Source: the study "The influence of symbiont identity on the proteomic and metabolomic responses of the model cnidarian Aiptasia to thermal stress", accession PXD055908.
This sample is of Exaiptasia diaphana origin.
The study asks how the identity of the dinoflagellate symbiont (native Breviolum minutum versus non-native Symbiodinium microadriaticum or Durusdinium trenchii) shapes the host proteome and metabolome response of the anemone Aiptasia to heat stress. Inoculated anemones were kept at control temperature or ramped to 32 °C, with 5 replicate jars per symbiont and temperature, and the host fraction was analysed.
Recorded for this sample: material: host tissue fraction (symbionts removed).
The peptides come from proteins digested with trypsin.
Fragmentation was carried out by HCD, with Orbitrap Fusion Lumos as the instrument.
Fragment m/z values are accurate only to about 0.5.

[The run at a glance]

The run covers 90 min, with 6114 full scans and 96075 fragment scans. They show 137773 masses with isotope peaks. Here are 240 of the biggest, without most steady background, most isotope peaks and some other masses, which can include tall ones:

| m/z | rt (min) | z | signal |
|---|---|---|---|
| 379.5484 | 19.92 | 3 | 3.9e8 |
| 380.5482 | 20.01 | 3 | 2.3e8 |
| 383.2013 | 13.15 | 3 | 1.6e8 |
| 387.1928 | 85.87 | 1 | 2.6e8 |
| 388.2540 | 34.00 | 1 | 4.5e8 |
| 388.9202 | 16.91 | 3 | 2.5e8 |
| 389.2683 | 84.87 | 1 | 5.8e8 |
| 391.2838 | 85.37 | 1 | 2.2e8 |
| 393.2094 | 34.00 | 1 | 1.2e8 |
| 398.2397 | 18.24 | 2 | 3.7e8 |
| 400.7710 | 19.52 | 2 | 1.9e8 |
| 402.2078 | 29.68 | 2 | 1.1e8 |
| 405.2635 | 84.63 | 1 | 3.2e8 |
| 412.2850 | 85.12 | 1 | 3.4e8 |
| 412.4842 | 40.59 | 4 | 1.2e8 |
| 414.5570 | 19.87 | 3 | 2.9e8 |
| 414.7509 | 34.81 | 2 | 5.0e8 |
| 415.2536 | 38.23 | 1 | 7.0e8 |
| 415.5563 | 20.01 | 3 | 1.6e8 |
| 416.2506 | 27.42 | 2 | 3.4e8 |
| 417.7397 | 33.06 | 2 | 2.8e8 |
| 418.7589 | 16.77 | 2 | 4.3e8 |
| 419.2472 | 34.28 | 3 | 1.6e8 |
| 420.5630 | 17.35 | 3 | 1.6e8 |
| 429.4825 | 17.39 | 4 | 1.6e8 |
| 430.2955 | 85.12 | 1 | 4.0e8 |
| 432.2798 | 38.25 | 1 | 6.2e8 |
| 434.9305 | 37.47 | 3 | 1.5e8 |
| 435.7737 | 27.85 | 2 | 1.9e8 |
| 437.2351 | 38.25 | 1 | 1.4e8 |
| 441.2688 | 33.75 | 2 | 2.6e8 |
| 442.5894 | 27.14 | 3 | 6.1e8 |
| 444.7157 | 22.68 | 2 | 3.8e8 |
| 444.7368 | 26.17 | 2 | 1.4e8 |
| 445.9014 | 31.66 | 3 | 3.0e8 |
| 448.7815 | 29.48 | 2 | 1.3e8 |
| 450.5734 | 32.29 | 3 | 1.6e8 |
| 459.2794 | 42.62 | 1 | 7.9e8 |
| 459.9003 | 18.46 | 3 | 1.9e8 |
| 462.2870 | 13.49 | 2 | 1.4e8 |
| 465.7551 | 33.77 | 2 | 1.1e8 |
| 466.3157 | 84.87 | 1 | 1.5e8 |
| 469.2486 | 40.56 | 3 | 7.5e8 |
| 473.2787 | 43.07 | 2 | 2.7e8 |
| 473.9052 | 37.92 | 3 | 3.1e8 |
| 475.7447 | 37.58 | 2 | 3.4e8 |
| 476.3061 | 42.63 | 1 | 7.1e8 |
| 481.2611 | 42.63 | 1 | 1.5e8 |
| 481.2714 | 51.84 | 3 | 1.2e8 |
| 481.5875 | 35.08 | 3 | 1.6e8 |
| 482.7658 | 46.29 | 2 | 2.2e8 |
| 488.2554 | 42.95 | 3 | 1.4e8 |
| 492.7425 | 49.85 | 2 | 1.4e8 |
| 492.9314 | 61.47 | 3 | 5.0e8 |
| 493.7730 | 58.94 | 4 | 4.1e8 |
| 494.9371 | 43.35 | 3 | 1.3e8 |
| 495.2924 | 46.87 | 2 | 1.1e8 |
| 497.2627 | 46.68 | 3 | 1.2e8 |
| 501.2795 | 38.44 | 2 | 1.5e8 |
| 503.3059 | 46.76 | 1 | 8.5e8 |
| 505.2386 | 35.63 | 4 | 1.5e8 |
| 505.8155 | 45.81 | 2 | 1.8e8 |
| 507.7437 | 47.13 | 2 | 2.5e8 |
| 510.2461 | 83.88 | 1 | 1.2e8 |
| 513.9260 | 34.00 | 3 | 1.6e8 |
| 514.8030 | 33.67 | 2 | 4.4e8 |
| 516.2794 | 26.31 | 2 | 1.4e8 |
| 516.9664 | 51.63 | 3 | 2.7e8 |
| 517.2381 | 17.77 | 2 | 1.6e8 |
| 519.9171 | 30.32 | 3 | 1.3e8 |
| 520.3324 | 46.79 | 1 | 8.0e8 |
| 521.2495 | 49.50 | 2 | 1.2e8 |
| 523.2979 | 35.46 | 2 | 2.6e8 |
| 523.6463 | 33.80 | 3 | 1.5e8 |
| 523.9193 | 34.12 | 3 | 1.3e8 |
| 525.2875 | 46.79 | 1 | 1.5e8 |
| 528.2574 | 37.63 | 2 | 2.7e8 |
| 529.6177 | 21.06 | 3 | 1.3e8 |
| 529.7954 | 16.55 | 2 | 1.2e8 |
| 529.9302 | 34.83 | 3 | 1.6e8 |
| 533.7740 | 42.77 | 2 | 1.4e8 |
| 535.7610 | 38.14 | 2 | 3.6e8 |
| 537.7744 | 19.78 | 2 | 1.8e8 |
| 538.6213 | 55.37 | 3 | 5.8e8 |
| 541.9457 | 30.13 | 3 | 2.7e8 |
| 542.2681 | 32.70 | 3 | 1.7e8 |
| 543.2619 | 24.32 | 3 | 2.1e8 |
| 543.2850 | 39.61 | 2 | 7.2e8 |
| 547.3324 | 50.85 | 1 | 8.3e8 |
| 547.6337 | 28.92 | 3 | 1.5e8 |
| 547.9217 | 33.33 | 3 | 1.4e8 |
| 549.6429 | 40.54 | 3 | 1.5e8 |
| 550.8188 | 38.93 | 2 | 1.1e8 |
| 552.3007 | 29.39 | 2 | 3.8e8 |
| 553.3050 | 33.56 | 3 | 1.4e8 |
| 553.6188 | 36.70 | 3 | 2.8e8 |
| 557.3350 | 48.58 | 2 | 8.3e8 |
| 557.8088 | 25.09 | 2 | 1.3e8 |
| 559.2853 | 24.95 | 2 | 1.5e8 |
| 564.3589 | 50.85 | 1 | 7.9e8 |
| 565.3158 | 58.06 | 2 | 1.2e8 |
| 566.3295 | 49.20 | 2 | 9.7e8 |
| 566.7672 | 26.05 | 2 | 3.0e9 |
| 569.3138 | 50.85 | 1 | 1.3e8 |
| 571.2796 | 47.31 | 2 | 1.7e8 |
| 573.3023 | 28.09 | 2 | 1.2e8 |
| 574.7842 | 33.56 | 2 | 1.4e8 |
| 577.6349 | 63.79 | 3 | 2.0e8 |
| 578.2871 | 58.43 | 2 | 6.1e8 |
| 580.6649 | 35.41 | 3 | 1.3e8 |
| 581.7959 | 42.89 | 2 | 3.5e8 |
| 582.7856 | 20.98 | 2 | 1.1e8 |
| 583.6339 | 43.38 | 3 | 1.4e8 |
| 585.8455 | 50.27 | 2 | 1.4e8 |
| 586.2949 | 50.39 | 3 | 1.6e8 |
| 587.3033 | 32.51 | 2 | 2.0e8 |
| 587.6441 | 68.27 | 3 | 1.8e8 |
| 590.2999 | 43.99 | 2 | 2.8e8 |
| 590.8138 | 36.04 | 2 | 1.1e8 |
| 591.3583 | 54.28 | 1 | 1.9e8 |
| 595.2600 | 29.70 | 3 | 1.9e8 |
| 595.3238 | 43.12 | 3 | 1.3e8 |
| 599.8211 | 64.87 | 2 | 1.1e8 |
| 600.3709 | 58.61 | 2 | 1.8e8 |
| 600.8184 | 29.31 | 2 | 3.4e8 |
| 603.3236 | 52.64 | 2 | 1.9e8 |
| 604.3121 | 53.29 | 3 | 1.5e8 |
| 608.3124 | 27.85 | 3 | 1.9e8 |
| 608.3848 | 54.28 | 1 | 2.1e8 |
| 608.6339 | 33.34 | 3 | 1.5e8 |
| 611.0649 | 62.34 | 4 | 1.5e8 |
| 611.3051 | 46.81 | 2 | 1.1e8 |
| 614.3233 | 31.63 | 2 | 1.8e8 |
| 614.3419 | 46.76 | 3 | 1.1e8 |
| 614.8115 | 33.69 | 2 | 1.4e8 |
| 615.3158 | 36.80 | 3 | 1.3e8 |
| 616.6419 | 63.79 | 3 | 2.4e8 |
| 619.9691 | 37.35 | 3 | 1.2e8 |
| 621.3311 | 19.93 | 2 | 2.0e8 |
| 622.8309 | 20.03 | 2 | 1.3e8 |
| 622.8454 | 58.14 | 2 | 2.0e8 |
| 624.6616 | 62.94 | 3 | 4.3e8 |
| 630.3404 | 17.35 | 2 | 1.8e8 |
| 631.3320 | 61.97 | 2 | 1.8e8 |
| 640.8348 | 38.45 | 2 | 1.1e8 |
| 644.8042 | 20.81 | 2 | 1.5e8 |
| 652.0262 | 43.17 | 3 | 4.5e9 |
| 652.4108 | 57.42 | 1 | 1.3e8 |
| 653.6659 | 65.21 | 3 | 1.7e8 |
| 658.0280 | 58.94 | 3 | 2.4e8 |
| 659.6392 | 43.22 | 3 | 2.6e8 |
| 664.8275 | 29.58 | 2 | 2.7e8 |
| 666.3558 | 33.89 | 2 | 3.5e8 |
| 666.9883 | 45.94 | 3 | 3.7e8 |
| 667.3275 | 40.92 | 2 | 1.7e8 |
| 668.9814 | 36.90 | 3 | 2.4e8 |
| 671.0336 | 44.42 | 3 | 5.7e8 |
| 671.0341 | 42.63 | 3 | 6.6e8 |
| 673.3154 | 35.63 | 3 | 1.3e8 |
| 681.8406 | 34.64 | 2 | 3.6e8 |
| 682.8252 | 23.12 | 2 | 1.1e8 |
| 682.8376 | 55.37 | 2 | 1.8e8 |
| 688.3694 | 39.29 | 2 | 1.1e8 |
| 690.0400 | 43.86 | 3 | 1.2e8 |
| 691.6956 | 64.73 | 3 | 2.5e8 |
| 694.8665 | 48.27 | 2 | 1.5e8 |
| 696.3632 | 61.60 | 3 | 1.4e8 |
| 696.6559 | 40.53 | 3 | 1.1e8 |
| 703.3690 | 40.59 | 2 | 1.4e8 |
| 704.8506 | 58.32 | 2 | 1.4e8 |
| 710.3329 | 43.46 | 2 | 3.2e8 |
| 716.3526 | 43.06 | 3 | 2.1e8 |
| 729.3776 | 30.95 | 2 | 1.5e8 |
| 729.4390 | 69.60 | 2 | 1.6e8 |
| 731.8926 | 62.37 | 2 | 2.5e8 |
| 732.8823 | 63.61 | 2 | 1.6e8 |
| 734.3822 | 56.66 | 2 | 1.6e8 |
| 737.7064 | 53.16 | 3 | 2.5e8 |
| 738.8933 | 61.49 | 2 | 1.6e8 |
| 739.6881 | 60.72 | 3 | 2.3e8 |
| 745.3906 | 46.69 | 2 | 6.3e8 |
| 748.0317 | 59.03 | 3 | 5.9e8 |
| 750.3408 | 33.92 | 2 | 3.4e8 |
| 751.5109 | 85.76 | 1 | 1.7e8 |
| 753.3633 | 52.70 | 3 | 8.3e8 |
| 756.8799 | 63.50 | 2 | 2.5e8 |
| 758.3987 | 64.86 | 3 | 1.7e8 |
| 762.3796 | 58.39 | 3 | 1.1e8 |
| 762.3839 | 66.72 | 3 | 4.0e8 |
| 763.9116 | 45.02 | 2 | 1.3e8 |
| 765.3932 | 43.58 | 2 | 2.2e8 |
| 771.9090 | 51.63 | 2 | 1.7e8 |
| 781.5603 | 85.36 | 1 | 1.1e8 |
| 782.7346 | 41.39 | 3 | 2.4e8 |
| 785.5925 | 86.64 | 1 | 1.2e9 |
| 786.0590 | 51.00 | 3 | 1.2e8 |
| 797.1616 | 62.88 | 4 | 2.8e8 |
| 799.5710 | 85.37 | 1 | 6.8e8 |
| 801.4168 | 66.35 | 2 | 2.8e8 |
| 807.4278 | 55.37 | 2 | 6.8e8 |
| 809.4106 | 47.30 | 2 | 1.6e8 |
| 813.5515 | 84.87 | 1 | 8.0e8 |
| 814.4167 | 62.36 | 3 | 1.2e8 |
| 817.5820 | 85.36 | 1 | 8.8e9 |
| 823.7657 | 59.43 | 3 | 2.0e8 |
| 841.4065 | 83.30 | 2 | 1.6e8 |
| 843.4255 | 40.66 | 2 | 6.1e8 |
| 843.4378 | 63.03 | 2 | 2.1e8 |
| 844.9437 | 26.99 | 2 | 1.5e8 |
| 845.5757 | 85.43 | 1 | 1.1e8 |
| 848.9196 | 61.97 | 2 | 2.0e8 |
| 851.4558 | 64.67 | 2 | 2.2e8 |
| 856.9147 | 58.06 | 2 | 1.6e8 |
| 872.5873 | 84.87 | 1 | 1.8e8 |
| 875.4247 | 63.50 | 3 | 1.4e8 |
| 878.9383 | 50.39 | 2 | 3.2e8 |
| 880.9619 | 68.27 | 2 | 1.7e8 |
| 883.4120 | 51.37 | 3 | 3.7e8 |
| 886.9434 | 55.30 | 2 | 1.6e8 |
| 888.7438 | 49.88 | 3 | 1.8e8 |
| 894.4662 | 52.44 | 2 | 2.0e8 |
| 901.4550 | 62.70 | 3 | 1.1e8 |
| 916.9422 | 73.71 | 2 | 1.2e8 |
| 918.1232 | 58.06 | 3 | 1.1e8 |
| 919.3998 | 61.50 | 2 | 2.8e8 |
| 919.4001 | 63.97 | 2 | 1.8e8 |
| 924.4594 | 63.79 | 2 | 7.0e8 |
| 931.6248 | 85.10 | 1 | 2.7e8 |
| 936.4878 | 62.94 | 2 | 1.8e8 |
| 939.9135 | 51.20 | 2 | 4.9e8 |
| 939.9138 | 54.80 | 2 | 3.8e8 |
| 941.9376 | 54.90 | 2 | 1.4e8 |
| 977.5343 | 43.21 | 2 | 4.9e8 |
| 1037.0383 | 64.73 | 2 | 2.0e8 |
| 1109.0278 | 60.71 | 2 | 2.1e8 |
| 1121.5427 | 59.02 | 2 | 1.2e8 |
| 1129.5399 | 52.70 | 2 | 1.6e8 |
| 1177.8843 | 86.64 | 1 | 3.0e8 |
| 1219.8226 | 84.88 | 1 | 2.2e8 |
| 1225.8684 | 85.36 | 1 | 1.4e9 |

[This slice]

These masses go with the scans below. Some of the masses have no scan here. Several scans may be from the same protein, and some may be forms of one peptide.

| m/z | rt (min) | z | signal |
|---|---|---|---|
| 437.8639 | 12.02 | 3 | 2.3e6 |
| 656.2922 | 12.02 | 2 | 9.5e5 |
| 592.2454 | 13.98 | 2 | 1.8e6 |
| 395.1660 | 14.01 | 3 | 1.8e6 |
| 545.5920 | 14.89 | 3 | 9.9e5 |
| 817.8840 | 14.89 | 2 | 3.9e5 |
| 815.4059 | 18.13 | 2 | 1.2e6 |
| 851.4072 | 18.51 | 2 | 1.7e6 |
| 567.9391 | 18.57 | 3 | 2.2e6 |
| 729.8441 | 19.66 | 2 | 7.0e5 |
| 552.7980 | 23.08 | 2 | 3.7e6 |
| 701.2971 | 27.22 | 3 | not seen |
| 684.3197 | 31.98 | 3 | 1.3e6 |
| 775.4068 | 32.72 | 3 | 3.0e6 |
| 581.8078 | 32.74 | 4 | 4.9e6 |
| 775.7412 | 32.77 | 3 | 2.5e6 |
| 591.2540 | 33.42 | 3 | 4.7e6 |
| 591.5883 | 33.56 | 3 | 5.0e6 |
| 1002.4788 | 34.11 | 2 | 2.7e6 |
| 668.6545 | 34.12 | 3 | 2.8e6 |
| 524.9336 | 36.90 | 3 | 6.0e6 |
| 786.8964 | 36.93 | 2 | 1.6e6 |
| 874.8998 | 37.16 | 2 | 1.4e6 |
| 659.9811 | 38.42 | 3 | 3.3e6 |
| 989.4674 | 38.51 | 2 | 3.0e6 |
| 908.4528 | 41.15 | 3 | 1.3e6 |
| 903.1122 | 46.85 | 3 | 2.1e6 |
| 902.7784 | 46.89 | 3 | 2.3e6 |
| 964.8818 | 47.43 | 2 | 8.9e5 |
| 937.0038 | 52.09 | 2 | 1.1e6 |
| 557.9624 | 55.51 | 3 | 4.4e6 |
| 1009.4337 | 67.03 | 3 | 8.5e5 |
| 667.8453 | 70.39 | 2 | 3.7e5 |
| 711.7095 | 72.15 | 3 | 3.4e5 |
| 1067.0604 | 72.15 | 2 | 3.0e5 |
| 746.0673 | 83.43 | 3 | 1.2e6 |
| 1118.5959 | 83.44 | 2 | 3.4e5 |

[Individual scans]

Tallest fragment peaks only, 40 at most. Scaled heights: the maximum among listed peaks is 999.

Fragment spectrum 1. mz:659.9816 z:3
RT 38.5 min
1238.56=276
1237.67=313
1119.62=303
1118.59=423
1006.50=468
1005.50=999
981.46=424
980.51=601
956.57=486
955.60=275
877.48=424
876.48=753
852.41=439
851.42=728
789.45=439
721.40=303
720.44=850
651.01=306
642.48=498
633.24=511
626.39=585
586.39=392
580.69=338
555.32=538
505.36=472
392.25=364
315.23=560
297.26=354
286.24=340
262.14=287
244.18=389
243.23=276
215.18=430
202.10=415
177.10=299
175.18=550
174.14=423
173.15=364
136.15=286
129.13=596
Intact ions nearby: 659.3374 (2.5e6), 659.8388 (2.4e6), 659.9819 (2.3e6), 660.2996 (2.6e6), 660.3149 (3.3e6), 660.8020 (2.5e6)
Assigned peaks:
- 175.18: y1
- 505.36: y4
- 633.24: y5
- 720.44: y6
- 851.42: y7
- 980.51: y8
- 1237.67: y11
- 173.15: b2
- 642.48: b8
- 721.40: y6 M+1
- 852.41: y7 M+1
- 981.46: y8 M+1
- 1238.56: y11 M+1
Best hit: ATNAGGVAVSGLEMSQNSER
Assignment confidence: 90%

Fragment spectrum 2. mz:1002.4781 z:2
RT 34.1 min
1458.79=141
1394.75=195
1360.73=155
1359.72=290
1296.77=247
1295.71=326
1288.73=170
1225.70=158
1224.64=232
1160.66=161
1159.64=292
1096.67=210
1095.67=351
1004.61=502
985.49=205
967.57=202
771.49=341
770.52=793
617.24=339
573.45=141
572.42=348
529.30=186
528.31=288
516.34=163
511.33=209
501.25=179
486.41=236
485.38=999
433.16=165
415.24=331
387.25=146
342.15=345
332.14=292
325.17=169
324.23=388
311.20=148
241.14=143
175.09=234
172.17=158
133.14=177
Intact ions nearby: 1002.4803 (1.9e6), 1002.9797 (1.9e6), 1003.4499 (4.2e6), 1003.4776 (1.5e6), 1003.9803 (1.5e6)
Assigned peaks:
- 485.38: y5
- 572.42: y6
- 770.52: y8
- 516.34: y10²⁺
- 1159.64: y12
- 1288.73: y13
- 1359.72: y14
- 1458.79: y15
- 172.17: b2
- 332.14: b3
- 433.16: b4
- 415.24: b4-H2O
- 528.31: b5-H2O
- 486.41: y5 M+1
- 573.45: y6 M+1
- 771.49: y8 M+1
- 1160.66: y12 M+1
- 1360.73: y14 M+1
Best hit: NGC[Carbamidomethyl]TIVAEGANM[Oxidation]PTSPGAIK
Assignment confidence: 99%

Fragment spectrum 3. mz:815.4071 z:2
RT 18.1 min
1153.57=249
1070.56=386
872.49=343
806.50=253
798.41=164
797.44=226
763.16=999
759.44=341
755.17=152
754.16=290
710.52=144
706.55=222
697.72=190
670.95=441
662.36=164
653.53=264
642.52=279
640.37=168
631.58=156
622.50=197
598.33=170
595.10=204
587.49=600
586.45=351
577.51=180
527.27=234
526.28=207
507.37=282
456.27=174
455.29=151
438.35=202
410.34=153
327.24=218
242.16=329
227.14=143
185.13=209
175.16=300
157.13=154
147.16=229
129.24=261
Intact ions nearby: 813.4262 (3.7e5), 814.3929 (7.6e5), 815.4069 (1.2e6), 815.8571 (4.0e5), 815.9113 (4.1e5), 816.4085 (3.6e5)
Assigned peaks:
- 147.16: y1
- 507.37: y4
- 622.50: y5
- 759.44: y6
- 872.49: y7
- 185.13: b2
- 242.16: b3
- 129.24: y1-H2O
- 1070.56: y9-NH3
- 526.28: b5-NH3
- 157.13: a2
- 327.24: a4
- 806.50: prec-H2O²⁺
Best hit: LAGIM[Carbamidomethyl]QSIHDTC[Carbamidomethyl]VK
Assignment confidence: 65%
Lower-ranked matches: other (confidence 35%)

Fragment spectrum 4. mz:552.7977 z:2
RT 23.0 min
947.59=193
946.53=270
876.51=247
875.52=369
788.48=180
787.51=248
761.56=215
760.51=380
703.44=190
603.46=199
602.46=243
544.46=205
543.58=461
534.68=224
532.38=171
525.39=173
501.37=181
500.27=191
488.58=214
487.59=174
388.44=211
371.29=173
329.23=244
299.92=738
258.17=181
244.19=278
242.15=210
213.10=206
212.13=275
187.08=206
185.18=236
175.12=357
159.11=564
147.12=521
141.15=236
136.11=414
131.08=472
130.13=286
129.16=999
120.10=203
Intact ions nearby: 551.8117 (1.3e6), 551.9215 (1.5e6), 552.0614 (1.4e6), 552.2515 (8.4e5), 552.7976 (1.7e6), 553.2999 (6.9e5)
Assigned peaks:
- 147.12: y1
- 501.37: y4
- 602.46: y5
- 703.44: y6
- 760.51: y7
- 875.52: y8
- 946.53: y9
- 159.11: b2
- 129.16: y1-H2O
- 242.15: y2-H2O
- 371.29: y3-NH3
- 141.15: b2-H2O
- 212.13: b3-H2O
- 131.08: a2
- 543.58: prec-H2O²⁺
- 761.56: y7 M+1
- 876.51: y8 M+1
- 947.59: y9 M+1
Best hit: ASADGTTIQLK
Assignment confidence: 99%

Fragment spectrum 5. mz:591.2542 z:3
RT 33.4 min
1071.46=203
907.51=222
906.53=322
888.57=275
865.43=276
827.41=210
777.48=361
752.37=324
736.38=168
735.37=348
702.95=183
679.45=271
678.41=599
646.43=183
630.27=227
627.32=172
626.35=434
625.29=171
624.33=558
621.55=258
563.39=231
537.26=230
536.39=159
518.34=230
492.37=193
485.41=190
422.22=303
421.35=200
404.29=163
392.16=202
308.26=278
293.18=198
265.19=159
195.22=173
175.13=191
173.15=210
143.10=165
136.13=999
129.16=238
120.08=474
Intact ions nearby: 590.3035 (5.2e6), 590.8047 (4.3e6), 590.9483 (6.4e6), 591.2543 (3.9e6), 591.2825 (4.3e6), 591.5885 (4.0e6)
Assigned peaks:
- 175.13: y1
- 392.16: y3
- 265.19: y4²⁺
- 626.35: y5
- 827.41: y7
- 1071.46: y9
- 536.39: y9²⁺
- 621.55: y11²⁺
- 702.95: y12²⁺
- 120.08: imm(F)
- 136.13: imm(Y)
- 627.32: y5 M+1
Best hit: FGYYGLDESNPHGC[Carbamidomethyl]R
Assignment confidence: 99%

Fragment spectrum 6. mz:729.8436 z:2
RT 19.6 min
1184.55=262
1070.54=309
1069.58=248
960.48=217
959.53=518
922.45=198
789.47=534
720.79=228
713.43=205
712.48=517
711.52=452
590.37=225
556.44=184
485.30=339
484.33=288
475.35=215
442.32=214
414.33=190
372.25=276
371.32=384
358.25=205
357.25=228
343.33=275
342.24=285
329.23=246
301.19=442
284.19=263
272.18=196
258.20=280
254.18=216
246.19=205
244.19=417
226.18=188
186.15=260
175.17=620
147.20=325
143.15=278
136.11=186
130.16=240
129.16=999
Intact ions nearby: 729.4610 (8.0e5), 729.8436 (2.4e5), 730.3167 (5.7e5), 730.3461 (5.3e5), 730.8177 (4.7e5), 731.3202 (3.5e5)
Assigned peaks:
- 147.20: y1
- 475.35: y4
- 590.37: y5
- 789.47: y7
- 959.53: y9
- 186.15: b2
- 301.19: b3
- 372.25: b4
- 129.16: y1-H2O
- 258.20: y2-H2O
- 1069.58: y10-H2O
- 1070.54: y10-NH3
- 284.19: b3-NH3
- 720.79: prec-H2O²⁺
- 960.48: y9 M+1
Best hit: ANDAQGIAQDAQEK
Assignment confidence: 99%

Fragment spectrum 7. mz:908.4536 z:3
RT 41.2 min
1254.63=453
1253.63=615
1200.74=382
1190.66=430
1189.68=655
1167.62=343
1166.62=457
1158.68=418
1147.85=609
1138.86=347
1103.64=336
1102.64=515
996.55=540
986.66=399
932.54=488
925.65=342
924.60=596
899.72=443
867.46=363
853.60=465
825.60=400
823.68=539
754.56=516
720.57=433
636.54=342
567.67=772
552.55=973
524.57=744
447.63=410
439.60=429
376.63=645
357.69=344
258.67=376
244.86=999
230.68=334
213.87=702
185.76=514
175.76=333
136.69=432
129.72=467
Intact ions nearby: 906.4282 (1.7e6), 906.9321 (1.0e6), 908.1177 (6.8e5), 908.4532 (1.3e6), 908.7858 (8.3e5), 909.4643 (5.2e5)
Assigned peaks:
- 720.57: y6
- 867.46: y7
- 996.55: y8
- 1166.62: y10
- 1253.63: y11
- 1138.86: y23²⁺
- 1200.74: b13
- 1167.62: y10 M+1
- 1254.63: y11 M+1
Best hit: VLYAPGKATNAGGVAVSGLEM[Oxidation]SQNSER picked at isotope +1
Assignment confidence: 90%

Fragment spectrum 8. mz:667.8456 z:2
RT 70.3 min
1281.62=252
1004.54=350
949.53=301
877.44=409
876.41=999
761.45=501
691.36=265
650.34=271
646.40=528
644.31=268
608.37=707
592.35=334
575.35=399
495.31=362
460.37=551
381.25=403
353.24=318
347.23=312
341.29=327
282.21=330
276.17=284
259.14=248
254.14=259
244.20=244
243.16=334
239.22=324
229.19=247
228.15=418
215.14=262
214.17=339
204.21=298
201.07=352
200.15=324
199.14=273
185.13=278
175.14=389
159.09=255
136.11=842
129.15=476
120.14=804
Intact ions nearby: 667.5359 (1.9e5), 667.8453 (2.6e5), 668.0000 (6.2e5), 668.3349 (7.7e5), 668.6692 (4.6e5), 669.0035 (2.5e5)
Assigned peaks:
- 204.21: y2
- 592.35: y5
- 691.36: y6
- 949.53: y8
- 644.31: b5
- 129.15: y1-H2O
- 239.22: b2-H2O
- 120.14: imm(F)
Best hit: [Acetyl]-TLEEEVFQIGK
Assignment confidence: 90%

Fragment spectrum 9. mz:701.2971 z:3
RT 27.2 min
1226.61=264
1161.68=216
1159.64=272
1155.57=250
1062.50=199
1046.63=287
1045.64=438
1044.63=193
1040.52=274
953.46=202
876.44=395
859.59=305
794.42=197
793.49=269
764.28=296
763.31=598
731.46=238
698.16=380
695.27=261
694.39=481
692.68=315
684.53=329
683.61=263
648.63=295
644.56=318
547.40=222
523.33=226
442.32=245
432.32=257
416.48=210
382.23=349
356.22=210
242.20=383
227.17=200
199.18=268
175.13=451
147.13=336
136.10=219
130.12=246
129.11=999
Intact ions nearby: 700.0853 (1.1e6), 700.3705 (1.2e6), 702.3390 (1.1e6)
Assigned peaks:
- 175.13: y1
- 432.32: y3
- 547.40: y4
- 694.39: y5
- 793.49: y6
- 953.46: y7
- 1040.52: y8
- 1155.57: y9
- 1226.61: y10
- 763.31: b6
- 382.23: b6²⁺
- 876.44: b7
- 1062.50: b9
- 129.11: a1
- 695.27: y5 M+1
- 764.28: b6 M+1
Best hit: RC[Carbamidomethyl]DC[Carbamidomethyl]NGLADSC[Carbamidomethyl]VFDEKR
Assignment confidence: 99%

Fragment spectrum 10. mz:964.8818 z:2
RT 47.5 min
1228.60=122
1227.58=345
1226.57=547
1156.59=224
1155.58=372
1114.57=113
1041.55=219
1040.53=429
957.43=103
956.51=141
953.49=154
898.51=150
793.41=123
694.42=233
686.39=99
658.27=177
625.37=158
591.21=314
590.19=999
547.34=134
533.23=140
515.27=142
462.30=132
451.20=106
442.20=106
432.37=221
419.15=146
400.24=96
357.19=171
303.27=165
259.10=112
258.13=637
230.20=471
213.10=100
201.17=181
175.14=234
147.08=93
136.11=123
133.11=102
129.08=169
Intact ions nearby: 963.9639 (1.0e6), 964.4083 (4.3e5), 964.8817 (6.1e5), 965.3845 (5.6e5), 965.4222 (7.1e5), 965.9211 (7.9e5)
Relative to scan 9, this peptide measures about 173.12 Da lighter. Shared peaks include that scan's y3, y4, y5, y6, y7, y8, y9 and y10. Moved by the same mass: scan 9's b6 to 590.19 (b5 here).
Assigned peaks:
- 175.14: y1
- 303.27: y2
- 432.37: y3
- 547.34: y4
- 694.42: y5
- 793.41: y6
- 953.49: y7
- 1040.53: y8
- 1155.58: y9
- 1226.57: y10
- 259.10: b2
- 419.15: b3
- 533.23: b4
- 590.19: b5
- 515.27: b4-H2O
- 686.39: b6-NH3
- 591.21: b5 M+1
- 1041.55: y8 M+1
- 1156.59: y9 M+1
- 1227.58: y10 M+1
Best hit: C[Pyro-carbamidomethyl]DC[Carbamidomethyl]NGLADSC[Carbamidomethyl]VFDEKR
Assignment confidence: 75%
Lower-ranked matches: other (confidence 25%)

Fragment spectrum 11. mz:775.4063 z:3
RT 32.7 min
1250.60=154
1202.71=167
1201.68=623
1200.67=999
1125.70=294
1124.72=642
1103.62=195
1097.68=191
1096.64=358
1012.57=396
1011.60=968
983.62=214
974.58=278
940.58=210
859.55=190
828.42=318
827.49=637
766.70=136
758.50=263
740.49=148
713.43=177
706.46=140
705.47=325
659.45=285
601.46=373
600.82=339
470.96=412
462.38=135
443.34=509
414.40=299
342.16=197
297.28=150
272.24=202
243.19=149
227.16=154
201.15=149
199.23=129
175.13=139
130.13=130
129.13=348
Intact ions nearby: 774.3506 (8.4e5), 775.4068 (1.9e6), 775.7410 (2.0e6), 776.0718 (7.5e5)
Assigned peaks:
- 443.34: y4
- 659.45: y6
- 758.50: y7
- 859.55: y8
- 974.58: y9
- 1103.62: y10
- 1200.67: y11
- 600.82: y11²⁺
- 713.43: b6
- 827.49: b7
- 414.40: b7²⁺
- 940.58: b8
- 470.96: b8²⁺
- 1011.60: b9
- 1124.72: b10
- 129.13: y1-H2O
- 983.62: a9
- 740.49: y7-H2O or y14-H2O²⁺
- 828.42: b7 M+1
- 1012.57: b9 M+1
- 1125.70: b10 M+1
- 1201.68: y11 M+1
Best hit: IRNEAENLALPEDTVSEPAKK
Assignment confidence: 99%

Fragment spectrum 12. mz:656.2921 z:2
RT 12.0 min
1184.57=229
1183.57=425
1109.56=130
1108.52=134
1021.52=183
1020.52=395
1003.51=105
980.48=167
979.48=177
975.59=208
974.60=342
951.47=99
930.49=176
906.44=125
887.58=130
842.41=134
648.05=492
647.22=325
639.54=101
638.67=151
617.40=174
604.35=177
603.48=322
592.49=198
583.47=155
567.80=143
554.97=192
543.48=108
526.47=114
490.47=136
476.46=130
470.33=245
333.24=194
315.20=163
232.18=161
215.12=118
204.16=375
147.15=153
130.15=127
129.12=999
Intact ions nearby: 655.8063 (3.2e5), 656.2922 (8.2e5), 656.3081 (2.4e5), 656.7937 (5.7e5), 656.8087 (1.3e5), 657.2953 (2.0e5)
Assigned peaks:
- 147.15: y1
- 204.16: y2
- 333.24: y3
- 470.33: y4
- 617.40: y5
- 906.44: y7
- 1020.52: y8
- 1183.57: y9
- 592.49: y9²⁺
- 842.41: b6
- 979.48: b7
- 490.47: b7²⁺
- 1108.52: b8
- 554.97: b8²⁺
- 129.12: y1-H2O
- 315.20: y3-H2O
- 1003.51: y8-NH3
- 951.47: a7
- 583.47: b9²⁺ or y9-H2O²⁺
- 647.22: prec-H2O²⁺
- 1021.52: y8 M+1
- 1184.57: y9 M+1
Best hit: KYNC[Carbamidomethyl]EFHEGK
Assignment confidence: 99%

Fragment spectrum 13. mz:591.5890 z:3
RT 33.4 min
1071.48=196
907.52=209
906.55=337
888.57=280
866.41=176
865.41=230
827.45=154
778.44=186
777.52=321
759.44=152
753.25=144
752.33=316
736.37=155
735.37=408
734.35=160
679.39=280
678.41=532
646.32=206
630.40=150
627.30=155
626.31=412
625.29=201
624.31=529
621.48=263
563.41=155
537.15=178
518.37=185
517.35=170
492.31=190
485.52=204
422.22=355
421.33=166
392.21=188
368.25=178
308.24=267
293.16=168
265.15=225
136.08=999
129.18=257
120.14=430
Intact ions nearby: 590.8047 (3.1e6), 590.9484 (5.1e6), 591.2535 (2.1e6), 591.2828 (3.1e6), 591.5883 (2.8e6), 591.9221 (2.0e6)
Assigned peaks:
- 392.21: y3
- 265.15: y4²⁺
- 626.31: y5
- 827.45: y7
- 1071.48: y9
- 621.48: y11²⁺
- 368.25: b3
- 120.14: imm(F)
- 136.08: imm(Y)
- 627.30: y5 M+1
Best hit: FGYYGLDESNPHGC[Carbamidomethyl]R picked at isotope +1
Assignment confidence: 99%

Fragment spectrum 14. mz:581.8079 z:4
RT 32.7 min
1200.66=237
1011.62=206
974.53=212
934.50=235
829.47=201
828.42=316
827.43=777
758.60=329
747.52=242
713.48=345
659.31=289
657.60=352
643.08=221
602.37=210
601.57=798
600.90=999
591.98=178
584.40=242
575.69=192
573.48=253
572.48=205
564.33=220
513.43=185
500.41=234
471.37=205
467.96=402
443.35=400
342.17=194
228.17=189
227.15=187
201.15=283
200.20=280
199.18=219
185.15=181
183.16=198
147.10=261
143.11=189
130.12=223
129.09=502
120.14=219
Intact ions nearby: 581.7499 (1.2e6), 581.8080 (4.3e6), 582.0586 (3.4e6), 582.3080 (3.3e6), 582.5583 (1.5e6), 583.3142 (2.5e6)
The same neutral mass as scan 11, in a different charge state and at about the same time. Shared peaks include that scan's b7, b9, y4, y6, y7, y9, y11 and y11²⁺.
Assigned peaks:
- 147.10: y1
- 443.35: y4
- 572.48: y5
- 659.31: y6
- 758.60: y7
- 974.53: y9
- 1200.66: y11
- 600.90: y11²⁺
- 657.60: y12²⁺
- 513.43: b4
- 584.40: b5
- 713.48: b6
- 827.43: b7
- 1011.62: b9
- 129.09: y1-H2O
- 591.98: y11-H2O²⁺
- 828.42: b7 M+1
Best hit: IRNEAENLALPEDTVSEPAKK
Assignment confidence: 99%

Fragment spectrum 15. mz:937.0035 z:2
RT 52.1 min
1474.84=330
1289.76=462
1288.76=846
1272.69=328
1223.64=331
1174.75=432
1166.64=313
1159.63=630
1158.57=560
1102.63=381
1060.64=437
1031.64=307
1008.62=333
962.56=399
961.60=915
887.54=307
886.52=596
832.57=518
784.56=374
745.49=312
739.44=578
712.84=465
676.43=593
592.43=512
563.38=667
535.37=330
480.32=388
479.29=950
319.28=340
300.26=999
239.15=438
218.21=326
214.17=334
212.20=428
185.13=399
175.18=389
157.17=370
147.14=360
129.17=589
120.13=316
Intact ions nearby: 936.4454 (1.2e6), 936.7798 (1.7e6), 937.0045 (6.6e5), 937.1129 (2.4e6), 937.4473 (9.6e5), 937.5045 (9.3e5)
Assigned peaks:
- 175.18: y1
- 832.57: y7
- 961.60: y8
- 1060.64: y9
- 1174.75: y10
- 1288.76: y11
- 1474.84: y13
- 185.13: b2
- 300.26: b3
- 157.17: a2
- 962.56: y8 M+1
- 1289.76: y11 M+1
Best hit: AIDVSVNNVETTQTIIR
Assignment confidence: 99%

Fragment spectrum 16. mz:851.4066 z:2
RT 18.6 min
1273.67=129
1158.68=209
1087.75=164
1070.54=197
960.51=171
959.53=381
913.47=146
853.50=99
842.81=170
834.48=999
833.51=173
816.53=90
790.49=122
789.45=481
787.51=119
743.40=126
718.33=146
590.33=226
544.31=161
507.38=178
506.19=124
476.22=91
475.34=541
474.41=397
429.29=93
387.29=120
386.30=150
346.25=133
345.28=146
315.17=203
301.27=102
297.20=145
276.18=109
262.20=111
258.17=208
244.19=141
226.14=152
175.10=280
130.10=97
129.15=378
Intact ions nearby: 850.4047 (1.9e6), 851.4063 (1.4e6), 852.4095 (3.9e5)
Relative to scan 6, this peptide measures about 243.13 Da heavier. Shared peaks include scan 6's y4, y5, y7 and y9. Moved by the same mass: that scan's b2 to 429.29 (b4 here), b3 to 544.31 (b5 here).
Assigned peaks:
- 276.18: y2
- 475.34: y4
- 590.33: y5
- 718.33: y6
- 789.45: y7
- 959.53: y9
- 1158.68: y11
- 1273.67: y12
- 244.19: b2
- 315.17: b3
- 429.29: b4
- 544.31: b5
- 743.40: b7
- 913.47: b9
- 129.15: y1-H2O
- 258.17: y2-H2O
- 386.30: y3-H2O
- 1070.54: y10-NH3
- 226.14: b2-H2O
- 297.20: b3-H2O
- 476.22: y4 M+1
- 790.49: y7 M+1
- 960.51: y9 M+1
Best hit: DKANDAQGIAQDAQEK
Assignment confidence: 99%

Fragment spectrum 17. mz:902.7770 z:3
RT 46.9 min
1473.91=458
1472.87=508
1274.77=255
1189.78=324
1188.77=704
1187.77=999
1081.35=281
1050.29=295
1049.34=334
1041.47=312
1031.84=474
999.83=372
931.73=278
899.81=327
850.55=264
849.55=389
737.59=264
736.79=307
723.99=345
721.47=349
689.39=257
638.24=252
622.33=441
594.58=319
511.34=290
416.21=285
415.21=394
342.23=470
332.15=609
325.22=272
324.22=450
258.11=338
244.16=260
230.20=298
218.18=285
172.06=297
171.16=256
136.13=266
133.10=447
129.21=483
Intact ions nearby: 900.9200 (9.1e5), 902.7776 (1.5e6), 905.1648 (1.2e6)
Relative to scan 2, this peptide measures about 702.37 Da heavier. Recurring here: that scan's b2 and b3. Shifted by that mass: scan 2's y5 to 1187.77 (y11 here), y6 to 1274.77 (y12 here), y8 to 1472.87 (y14 here).
Assigned peaks:
- 218.18: y2
- 622.33: y5
- 721.47: y6
- 849.55: y7
- 1187.77: y11
- 594.58: y11²⁺
- 1274.77: y12
- 638.24: y12²⁺
- 1472.87: y14
- 736.79: y14²⁺
- 931.73: y18²⁺
- 1031.84: y20²⁺
- 1081.35: y21²⁺
- 172.06: b2
- 332.15: b3
- 129.21: y1-H2O
- 415.21: b4-H2O
- 850.55: y7 M+1
- 1188.77: y11 M+1
- 1473.91: y14 M+1
Best hit: NGC[Carbamidomethyl]TIVAEGANM[Oxidation]PTSPGAIKVFQEAK
Assignment confidence: 90%

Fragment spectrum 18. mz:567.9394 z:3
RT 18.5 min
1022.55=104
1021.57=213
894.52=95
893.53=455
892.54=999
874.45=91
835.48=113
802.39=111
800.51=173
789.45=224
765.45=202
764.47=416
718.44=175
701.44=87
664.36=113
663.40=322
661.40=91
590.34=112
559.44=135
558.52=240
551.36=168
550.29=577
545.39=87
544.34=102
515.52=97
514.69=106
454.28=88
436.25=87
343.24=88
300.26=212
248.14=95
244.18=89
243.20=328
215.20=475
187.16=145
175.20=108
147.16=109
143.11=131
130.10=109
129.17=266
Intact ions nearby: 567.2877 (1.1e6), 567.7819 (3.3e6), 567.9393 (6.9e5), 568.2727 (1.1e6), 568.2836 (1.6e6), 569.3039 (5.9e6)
The same neutral mass as scan 16, at another charge and at about the same time. The peaks in common include that scan's y5, y6 and y7.
Assigned peaks:
- 147.16: y1
- 590.34: y5
- 718.44: y6
- 789.45: y7
- 215.20: b4²⁺
- 800.51: b8
- 129.17: y1-H2O
- 701.44: y6-NH3
- 544.34: b5 or y10²⁺
Best hit: DKANDAQGIAQDAQEK
Assignment confidence: 99%

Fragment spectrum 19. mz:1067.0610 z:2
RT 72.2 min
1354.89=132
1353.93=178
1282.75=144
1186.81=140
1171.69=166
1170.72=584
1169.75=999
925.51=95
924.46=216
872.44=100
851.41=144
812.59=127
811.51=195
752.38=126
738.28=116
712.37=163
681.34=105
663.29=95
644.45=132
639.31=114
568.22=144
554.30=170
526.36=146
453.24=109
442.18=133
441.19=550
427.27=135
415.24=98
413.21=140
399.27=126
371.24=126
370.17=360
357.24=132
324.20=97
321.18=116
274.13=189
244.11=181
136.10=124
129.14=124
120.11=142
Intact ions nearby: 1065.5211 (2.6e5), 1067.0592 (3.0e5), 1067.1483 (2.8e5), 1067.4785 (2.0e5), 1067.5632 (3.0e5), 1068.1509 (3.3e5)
Assigned peaks:
- 644.45: y6
- 872.44: y8
- 1169.75: y11
- 1282.75: y12
- 1353.93: y13
- 274.13: b2
- 681.34: b5
- 851.41: b7
- 129.14: y1-H2O
- 663.29: b5-H2O
- 752.38: a6
- 136.10: imm(Y)
- 1170.72: y11 M+1
- 1354.89: y13 M+1
Best hit: LC[Carbamidomethyl]YEDVAIPSLEVGEVLVK
Assignment confidence: 90%

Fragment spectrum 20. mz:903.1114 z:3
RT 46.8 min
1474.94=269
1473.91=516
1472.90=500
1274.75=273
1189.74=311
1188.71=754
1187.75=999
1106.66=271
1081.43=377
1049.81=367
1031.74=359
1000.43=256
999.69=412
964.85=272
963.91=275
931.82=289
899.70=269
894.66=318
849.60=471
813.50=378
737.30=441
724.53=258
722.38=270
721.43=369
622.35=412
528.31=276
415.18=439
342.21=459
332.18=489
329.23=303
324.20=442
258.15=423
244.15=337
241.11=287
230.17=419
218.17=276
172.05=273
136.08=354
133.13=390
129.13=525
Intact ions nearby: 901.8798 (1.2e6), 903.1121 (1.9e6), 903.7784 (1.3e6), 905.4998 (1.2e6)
Assigned peaks:
- 218.17: y2
- 622.35: y5
- 721.43: y6
- 849.60: y7
- 1187.75: y11
- 1274.75: y12
- 1472.90: y14
- 737.30: y14²⁺
- 931.82: y18²⁺
- 1031.74: y20²⁺
- 1081.43: y21²⁺
- 172.05: b2
- 332.18: b3
- 129.13: y1-H2O
- 415.18: b4-H2O
- 528.31: b5-H2O
- 1188.71: y11 M+1
- 1473.91: y14 M+1
Best hit: NGC[Carbamidomethyl]TIVAEGANM[Oxidation]PTSPGAIKVFQEAK picked at isotope +1
Assignment confidence: 85%
Lower-ranked matches: NGC[Carbamidomethyl]TIVAEGAN[Deamidated]M[Oxidation]PTSPGAIKVFQEAK (confidence 5%)

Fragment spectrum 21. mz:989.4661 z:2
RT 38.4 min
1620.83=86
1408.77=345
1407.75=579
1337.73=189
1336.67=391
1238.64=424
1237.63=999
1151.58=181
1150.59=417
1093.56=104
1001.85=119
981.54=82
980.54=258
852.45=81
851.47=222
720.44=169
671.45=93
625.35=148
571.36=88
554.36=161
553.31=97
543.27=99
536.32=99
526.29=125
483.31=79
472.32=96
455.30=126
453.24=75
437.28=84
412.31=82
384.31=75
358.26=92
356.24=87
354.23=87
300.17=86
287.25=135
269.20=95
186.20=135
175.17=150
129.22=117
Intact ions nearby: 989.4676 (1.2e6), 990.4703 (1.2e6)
The same neutral mass as scan 1, in a different charge state and at about the same time. The peaks in common include scan 1's y1, y6, y7, y8 and y11.
Assigned peaks:
- 175.17: y1
- 720.44: y6
- 851.47: y7
- 980.54: y8
- 1093.56: y9
- 1150.59: y10
- 1237.63: y11
- 1336.67: y12
- 1407.75: y13
- 1620.83: y16
- 287.25: b3
- 358.26: b4
- 472.32: b6
- 571.36: b7
- 269.20: b3-H2O
- 455.30: b6-NH3
- 553.31: b7-H2O
- 554.36: b7-NH3
- 625.35: b8-NH3
- 543.27: a7
- 852.45: y7 M+1
- 1151.58: y10 M+1
- 1238.64: y11 M+1
- 1337.73: y12 M+1
- 1408.77: y13 M+1
Best hit: ATNAGGVAVSGLEMSQNSER
Assignment confidence: 99%

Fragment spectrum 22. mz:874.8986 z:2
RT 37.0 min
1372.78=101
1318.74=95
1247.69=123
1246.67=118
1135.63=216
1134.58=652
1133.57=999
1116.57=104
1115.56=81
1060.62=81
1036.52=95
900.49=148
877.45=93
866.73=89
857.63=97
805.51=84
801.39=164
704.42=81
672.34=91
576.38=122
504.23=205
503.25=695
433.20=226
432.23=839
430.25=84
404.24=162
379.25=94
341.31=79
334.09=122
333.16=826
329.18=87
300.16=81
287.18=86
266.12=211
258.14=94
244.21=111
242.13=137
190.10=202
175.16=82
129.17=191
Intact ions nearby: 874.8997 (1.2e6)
Assigned peaks:
- 576.38: y5
- 704.42: y6
- 805.51: y7
- 1036.52: y9
- 1133.57: y10
- 1246.67: y11
- 432.23: b3
- 503.25: b4
- 129.17: y1-H2O
- 1115.56: y10-H2O
- 1116.57: y10-NH3
- 190.10: a1
- 404.24: a3
- 333.16: b2 or y3
- 433.20: b3 M+1
- 504.23: b4 M+1
- 1134.58: y10 M+1
Best hit: [Carbamidomethyl]-C[Carbamidomethyl]DVALPC[Carbamidomethyl]ATQNEVSK
Assignment confidence: 70%
Lower-ranked matches: other (confidence 30%)

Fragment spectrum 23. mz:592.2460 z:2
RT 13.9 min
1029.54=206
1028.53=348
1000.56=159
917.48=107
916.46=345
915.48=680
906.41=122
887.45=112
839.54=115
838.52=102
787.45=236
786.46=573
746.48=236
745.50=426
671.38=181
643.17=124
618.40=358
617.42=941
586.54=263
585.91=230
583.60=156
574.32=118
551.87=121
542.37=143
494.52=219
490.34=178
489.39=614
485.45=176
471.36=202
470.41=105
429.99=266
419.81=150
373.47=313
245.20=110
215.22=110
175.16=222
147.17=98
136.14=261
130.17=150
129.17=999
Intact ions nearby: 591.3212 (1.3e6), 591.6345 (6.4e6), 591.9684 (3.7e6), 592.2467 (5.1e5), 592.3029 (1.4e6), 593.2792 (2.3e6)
Against scan 12, the neutral mass is about 128.09 Da lighter. Shared peaks include that scan's y1, y4, y5 and y7.
Assigned peaks:
- 147.17: y1
- 470.41: y4
- 617.42: y5
- 373.47: y6²⁺
- 906.41: y7
- 129.17: y1-H2O
- 618.40: y5 M+1
Best hit: YNC[Carbamidomethyl]EFHEGK
Assignment confidence: 99%

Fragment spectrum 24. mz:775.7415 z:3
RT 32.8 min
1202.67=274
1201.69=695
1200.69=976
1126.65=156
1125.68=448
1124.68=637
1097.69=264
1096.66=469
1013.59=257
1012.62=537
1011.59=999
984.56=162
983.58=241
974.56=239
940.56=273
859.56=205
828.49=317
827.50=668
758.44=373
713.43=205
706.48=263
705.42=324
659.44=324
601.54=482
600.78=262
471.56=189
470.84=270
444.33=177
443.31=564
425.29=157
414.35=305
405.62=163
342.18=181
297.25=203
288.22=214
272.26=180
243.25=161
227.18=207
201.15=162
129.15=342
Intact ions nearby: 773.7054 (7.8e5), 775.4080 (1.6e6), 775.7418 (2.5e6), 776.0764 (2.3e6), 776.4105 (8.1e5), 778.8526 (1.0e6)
Assigned peaks:
- 443.31: y4
- 659.44: y6
- 758.44: y7
- 859.56: y8
- 974.56: y9
- 1200.69: y11
- 600.78: y11²⁺
- 713.43: b6
- 827.50: b7
- 414.35: b7²⁺
- 940.56: b8
- 470.84: b8²⁺
- 1011.59: b9
- 1124.68: b10
- 129.15: y1-H2O
- 425.29: y4-H2O
- 983.58: a9
- 444.33: y4 M+1
- 828.49: b7 M+1
- 1012.62: b9 M+1
- 1125.68: b10 M+1
- 1201.69: y11 M+1
Best hit: IRNEAENLALPEDTVSEPAKK picked at isotope +1
Assignment confidence: 99%

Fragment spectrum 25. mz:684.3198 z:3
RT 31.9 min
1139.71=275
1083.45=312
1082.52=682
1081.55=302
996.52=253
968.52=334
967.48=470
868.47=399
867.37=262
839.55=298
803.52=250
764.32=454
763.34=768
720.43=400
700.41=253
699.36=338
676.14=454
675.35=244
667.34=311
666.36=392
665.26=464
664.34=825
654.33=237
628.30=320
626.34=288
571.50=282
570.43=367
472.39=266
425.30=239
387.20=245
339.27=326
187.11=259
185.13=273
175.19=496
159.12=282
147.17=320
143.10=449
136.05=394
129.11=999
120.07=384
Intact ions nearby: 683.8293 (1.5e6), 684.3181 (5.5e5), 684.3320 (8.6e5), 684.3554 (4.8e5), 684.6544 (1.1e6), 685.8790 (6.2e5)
Assigned peaks:
- 175.19: y1
- 720.43: y6
- 867.37: y7
- 996.52: y8
- 129.11: b1
- 628.30: b7
- 699.36: b8
- 387.20: a4
Best hit: [Carbamidomethyl]-ATNAGGVAVSGLEM[Oxidation]SQNSER
Assignment confidence: 35%
Lower-ranked matches: other (confidence 65%)

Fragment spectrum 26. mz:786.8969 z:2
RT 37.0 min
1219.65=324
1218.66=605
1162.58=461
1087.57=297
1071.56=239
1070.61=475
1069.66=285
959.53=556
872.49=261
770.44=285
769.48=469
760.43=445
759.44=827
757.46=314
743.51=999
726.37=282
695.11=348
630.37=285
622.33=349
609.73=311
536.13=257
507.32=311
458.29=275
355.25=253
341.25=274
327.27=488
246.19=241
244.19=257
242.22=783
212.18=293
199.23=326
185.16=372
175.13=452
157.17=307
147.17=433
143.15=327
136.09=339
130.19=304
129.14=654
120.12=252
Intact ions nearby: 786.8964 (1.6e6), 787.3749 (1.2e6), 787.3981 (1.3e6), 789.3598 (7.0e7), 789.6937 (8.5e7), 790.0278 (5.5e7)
Assigned peaks:
- 147.17: y1
- 246.19: y2
- 507.32: y4
- 622.33: y5
- 759.44: y6
- 872.49: y7
- 959.53: y8
- 1087.57: y9
- 1218.66: y10
- 609.73: y10²⁺
- 695.11: y12²⁺
- 185.16: b2
- 242.22: b3
- 355.25: b4
- 129.14: y1-H2O
- 1069.66: y9-H2O
- 157.17: a2
- 327.27: a4
- 458.29: a5
- 760.43: y6 M+1
- 1219.65: y10 M+1
Best hit: LAGIMQSIHDTC[Carbamidomethyl]VK
Assignment confidence: 99%

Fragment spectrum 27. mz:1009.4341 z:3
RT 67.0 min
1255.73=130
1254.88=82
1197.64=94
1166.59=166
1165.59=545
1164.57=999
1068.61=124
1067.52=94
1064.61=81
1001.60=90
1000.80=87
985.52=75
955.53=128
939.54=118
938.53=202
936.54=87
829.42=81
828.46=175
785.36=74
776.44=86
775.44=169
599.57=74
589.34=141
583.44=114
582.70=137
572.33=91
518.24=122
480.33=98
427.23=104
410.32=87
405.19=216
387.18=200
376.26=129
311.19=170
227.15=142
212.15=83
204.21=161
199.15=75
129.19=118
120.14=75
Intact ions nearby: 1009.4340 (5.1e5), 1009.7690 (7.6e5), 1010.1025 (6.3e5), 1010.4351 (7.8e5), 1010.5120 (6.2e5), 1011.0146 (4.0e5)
Assigned peaks:
- 376.26: y4
- 589.34: y6
- 775.44: y7
- 938.53: y8
- 1067.52: y9
- 1164.57: y10
- 405.19: b3
- 518.24: b4
- 828.46: b7
- 572.33: y6-NH3
- 955.53: y16-H2O²⁺
- 1197.64: y21-H2O²⁺
- 227.15: b2-H2O
- 387.18: b3-H2O
- 776.44: y7 M+1
- 829.42: b7 M+1
- 939.54: y8 M+1
- 1165.59: y10 M+1
Best hit: C[Pyro-carbamidomethyl]TC[Carbamidomethyl]LPNVVGDKC[Carbamidomethyl]DSC[Carbamidomethyl]IPEYWNVGSGR
Assignment confidence: 40%
Lower-ranked matches: other (confidence 60%)

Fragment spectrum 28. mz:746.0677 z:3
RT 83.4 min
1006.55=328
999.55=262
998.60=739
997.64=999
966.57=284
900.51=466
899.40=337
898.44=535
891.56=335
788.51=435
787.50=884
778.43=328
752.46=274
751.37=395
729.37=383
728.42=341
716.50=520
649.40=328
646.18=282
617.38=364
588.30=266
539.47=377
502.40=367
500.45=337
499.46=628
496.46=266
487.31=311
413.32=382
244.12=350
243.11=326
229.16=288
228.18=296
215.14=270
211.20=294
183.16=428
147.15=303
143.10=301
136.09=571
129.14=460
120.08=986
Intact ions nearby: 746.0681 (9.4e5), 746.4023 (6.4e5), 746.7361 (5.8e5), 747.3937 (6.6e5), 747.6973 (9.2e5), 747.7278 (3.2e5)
Assigned peaks:
- 147.15: y1
- 502.40: y4
- 617.38: y5
- 716.50: y6
- 787.50: y7
- 900.51: y8
- 997.64: y9
- 588.30: b5
- 751.37: b6
- 898.44: b7
- 129.14: y1-H2O
- 499.46: y9²⁺ or b8²⁺
- 120.08: imm(F)
- 136.09: imm(Y)
- 788.51: y7 M+1
- 899.40: b7 M+1
- 998.60: y9 M+1
Best hit: TPFIEYFVGANPLAVDLLEK
Assignment confidence: 99%

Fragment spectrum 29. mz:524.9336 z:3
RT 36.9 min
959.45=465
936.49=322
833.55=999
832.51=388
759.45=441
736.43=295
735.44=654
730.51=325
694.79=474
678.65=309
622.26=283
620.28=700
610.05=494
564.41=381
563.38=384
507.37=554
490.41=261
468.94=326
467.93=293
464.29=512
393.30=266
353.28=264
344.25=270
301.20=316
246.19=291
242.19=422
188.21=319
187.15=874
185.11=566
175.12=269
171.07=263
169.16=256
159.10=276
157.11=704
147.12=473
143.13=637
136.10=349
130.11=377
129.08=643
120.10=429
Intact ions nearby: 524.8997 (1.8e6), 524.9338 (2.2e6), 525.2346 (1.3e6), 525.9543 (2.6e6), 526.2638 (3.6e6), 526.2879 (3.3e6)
The same neutral mass as scan 26, at another charge and at about the same time. The peaks in common include scan 26's y1, y2, y4, y5, y6, y8, y10²⁺ and y12²⁺.
Assigned peaks:
- 147.12: y1
- 246.19: y2
- 507.37: y4
- 622.26: y5
- 759.45: y6
- 959.45: y8
- 610.05: y10²⁺
- 694.79: y12²⁺
- 730.51: y13²⁺
- 185.11: b2
- 242.19: b3
- 129.08: y1-H2O
- 157.11: a2
Best hit: LAGIMQSIHDTC[Carbamidomethyl]VK
Assignment confidence: 99%

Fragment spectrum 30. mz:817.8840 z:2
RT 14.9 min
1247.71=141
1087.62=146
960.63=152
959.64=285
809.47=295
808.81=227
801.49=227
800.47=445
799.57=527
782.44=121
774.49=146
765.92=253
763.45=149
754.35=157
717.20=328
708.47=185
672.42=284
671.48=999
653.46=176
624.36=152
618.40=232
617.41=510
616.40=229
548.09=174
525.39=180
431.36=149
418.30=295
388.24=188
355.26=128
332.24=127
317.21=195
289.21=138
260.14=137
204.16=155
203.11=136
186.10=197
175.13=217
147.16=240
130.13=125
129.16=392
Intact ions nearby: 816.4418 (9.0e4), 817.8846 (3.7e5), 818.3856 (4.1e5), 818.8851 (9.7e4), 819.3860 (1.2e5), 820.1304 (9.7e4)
Assigned peaks:
- 147.16: y1
- 317.21: y3
- 418.30: y4
- 671.48: y7
- 799.57: y8
- 959.64: y9
- 1087.62: y10
- 1247.71: y11
- 624.36: y11²⁺
- 717.20: y13²⁺
- 774.49: y14²⁺
- 203.11: b2
- 260.14: b3
- 388.24: b4
- 548.09: b5
- 129.16: y1-H2O
- 653.46: y7-H2O
- 782.44: y8-NH3
- 175.13: a2
- 808.81: prec-H2O²⁺
- 672.42: y7 M+1
- 960.63: y9 M+1
Best hit: SDGQC[Carbamidomethyl]QC[Carbamidomethyl]KPGVTGIK
Assignment confidence: 98%

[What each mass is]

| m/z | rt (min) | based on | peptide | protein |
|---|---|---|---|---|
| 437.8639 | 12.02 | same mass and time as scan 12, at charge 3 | KYNC[Carbamidomethyl]EFHEGK | Glutamate dehydrogenase (A0A913XDK2) |
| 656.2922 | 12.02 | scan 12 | KYNC[Carbamidomethyl]EFHEGK | Glutamate dehydrogenase (A0A913XDK2) |
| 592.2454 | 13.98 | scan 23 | YNC[Carbamidomethyl]EFHEGK | Glutamate dehydrogenase (A0A913XDK2) |
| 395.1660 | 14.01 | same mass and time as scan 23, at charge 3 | YNC[Carbamidomethyl]EFHEGK | Glutamate dehydrogenase (A0A913XDK2) |
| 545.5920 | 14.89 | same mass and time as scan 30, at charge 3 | SDGQC[Carbamidomethyl]QC[Carbamidomethyl]KPGVTGIK | Laminin subunit gamma-1-like (A0A913Y7Z6) |
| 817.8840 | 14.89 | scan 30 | SDGQC[Carbamidomethyl]QC[Carbamidomethyl]KPGVTGIK | Laminin subunit gamma-1-like (A0A913Y7Z6) |
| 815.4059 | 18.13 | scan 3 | LAGIM[Carbamidomethyl]QSIHDTC[Carbamidomethyl]VK (uncertain) | Glutamate dehydrogenase (A0A913XDK2), if the peptide is right |
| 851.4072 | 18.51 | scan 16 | DKANDAQGIAQDAQEK | Laminin subunit gamma-1-like (A0A913Y7Z6) |
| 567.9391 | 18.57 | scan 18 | DKANDAQGIAQDAQEK | Laminin subunit gamma-1-like (A0A913Y7Z6) |
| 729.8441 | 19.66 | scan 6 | ANDAQGIAQDAQEK | Laminin subunit gamma-1-like (A0A913Y7Z6) |
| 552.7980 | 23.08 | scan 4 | ASADGTTIQLK | Laminin subunit gamma-1-like (A0A913Y7Z6) |
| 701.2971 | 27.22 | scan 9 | RC[Carbamidomethyl]DC[Carbamidomethyl]NGLADSC[Carbamidomethyl]VFDEKR | Laminin subunit gamma-1-like (A0A913Y7Z6) |
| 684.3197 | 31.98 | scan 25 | [Carbamidomethyl]-ATNAGGVAVSGLEM[Oxidation]SQNSER (only a guess) | Glutamate dehydrogenase (A0A913XDK2), if the peptide is right |
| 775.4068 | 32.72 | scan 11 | IRNEAENLALPEDTVSEPAKK | Laminin subunit gamma-1-like (A0A913Y7Z6) |
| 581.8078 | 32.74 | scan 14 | IRNEAENLALPEDTVSEPAKK | Laminin subunit gamma-1-like (A0A913Y7Z6) |
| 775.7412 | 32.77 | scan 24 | IRNEAENLALPEDTVSEPAKK picked at isotope +1 | Laminin subunit gamma-1-like (A0A913Y7Z6) |
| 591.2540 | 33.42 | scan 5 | FGYYGLDESNPHGC[Carbamidomethyl]R | Laminin subunit gamma-1-like (A0A913Y7Z6) |
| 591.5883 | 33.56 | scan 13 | FGYYGLDESNPHGC[Carbamidomethyl]R picked at isotope +1 | Laminin subunit gamma-1-like (A0A913Y7Z6) |
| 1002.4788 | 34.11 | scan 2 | NGC[Carbamidomethyl]TIVAEGANM[Oxidation]PTSPGAIK | Glutamate dehydrogenase (A0A913XDK2) |
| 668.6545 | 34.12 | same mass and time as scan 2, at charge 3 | NGC[Carbamidomethyl]TIVAEGANM[Oxidation]PTSPGAIK | Glutamate dehydrogenase (A0A913XDK2) |
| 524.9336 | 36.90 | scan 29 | LAGIMQSIHDTC[Carbamidomethyl]VK | Glutamate dehydrogenase (A0A913XDK2) |
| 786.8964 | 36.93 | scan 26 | LAGIMQSIHDTC[Carbamidomethyl]VK | Glutamate dehydrogenase (A0A913XDK2) |
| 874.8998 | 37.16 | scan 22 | [Carbamidomethyl]-C[Carbamidomethyl]DVALPC[Carbamidomethyl]ATQNEVSK (uncertain) | Glutamate dehydrogenase (A0A913XDK2), if the peptide is right |
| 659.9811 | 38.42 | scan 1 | ATNAGGVAVSGLEMSQNSER | Glutamate dehydrogenase (A0A913XDK2) |
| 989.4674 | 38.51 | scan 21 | ATNAGGVAVSGLEMSQNSER | Glutamate dehydrogenase (A0A913XDK2) |
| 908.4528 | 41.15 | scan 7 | VLYAPGKATNAGGVAVSGLEM[Oxidation]SQNSER picked at isotope +1 | Glutamate dehydrogenase (A0A913XDK2) |
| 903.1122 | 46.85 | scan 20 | NGC[Carbamidomethyl]TIVAEGANM[Oxidation]PTSPGAIKVFQEAK picked at isotope +1 | Glutamate dehydrogenase (A0A913XDK2) |
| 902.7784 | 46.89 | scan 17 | NGC[Carbamidomethyl]TIVAEGANM[Oxidation]PTSPGAIKVFQEAK | Glutamate dehydrogenase (A0A913XDK2) |
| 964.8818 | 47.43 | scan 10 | C[Pyro-carbamidomethyl]DC[Carbamidomethyl]NGLADSC[Carbamidomethyl]VFDEKR (uncertain) | Laminin subunit gamma-1-like (A0A913Y7Z6), if the peptide is right |
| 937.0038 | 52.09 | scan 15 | AIDVSVNNVETTQTIIR | Laminin subunit gamma-1-like (A0A913Y7Z6) |
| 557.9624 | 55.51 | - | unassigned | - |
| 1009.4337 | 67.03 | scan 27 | C[Pyro-carbamidomethyl]TC[Carbamidomethyl]LPNVVGDKC[Carbamidomethyl]DSC[Carbamidomethyl]IPEYWNVGSGR (only a guess) | Laminin subunit gamma-1-like (A0A913Y7Z6), if the peptide is right |
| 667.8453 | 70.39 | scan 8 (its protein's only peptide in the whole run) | [Acetyl]-TLEEEVFQIGK | Transcription elongation factor (A0A913WTB9) (rests on one peptide) |
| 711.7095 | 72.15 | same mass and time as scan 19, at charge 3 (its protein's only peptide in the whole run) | LC[Carbamidomethyl]YEDVAIPSLEVGEVLVK | Enoyl reductase (ER) domain-containing protein (A0A913WQU8) (rests on one peptide) |
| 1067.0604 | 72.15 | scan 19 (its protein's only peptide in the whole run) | LC[Carbamidomethyl]YEDVAIPSLEVGEVLVK | Enoyl reductase (ER) domain-containing protein (A0A913WQU8) (rests on one peptide) |
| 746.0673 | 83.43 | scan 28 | TPFIEYFVGANPLAVDLLEK | mitogen-activated protein kinase (A0A913YGN8) |
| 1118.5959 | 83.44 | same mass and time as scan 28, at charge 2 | TPFIEYFVGANPLAVDLLEK | mitogen-activated protein kinase (A0A913YGN8) |

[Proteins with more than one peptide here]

- Scans 1, 2, 7, 12, 17, 20, 21, 23, 26 and 29: 7 peptides of Glutamate dehydrogenase (A0A913XDK2). These scans cover residues 301-310, 340-392 and 404-417 of its 450 residues. Scans 3, 22 and 25 may belong here too.
- Scans 4, 5, 6, 9, 11, 13, 14, 15, 16, 18, 24 and 30: 8 peptides of Laminin subunit gamma-1-like (A0A913Y7Z6). These scans cover residues 303-313, 350-366, 421-435, 490-504, 1455-1470, 1474-1494 and 1575-1591 of its 1633 residues. Scans 10 and 27 may belong here too.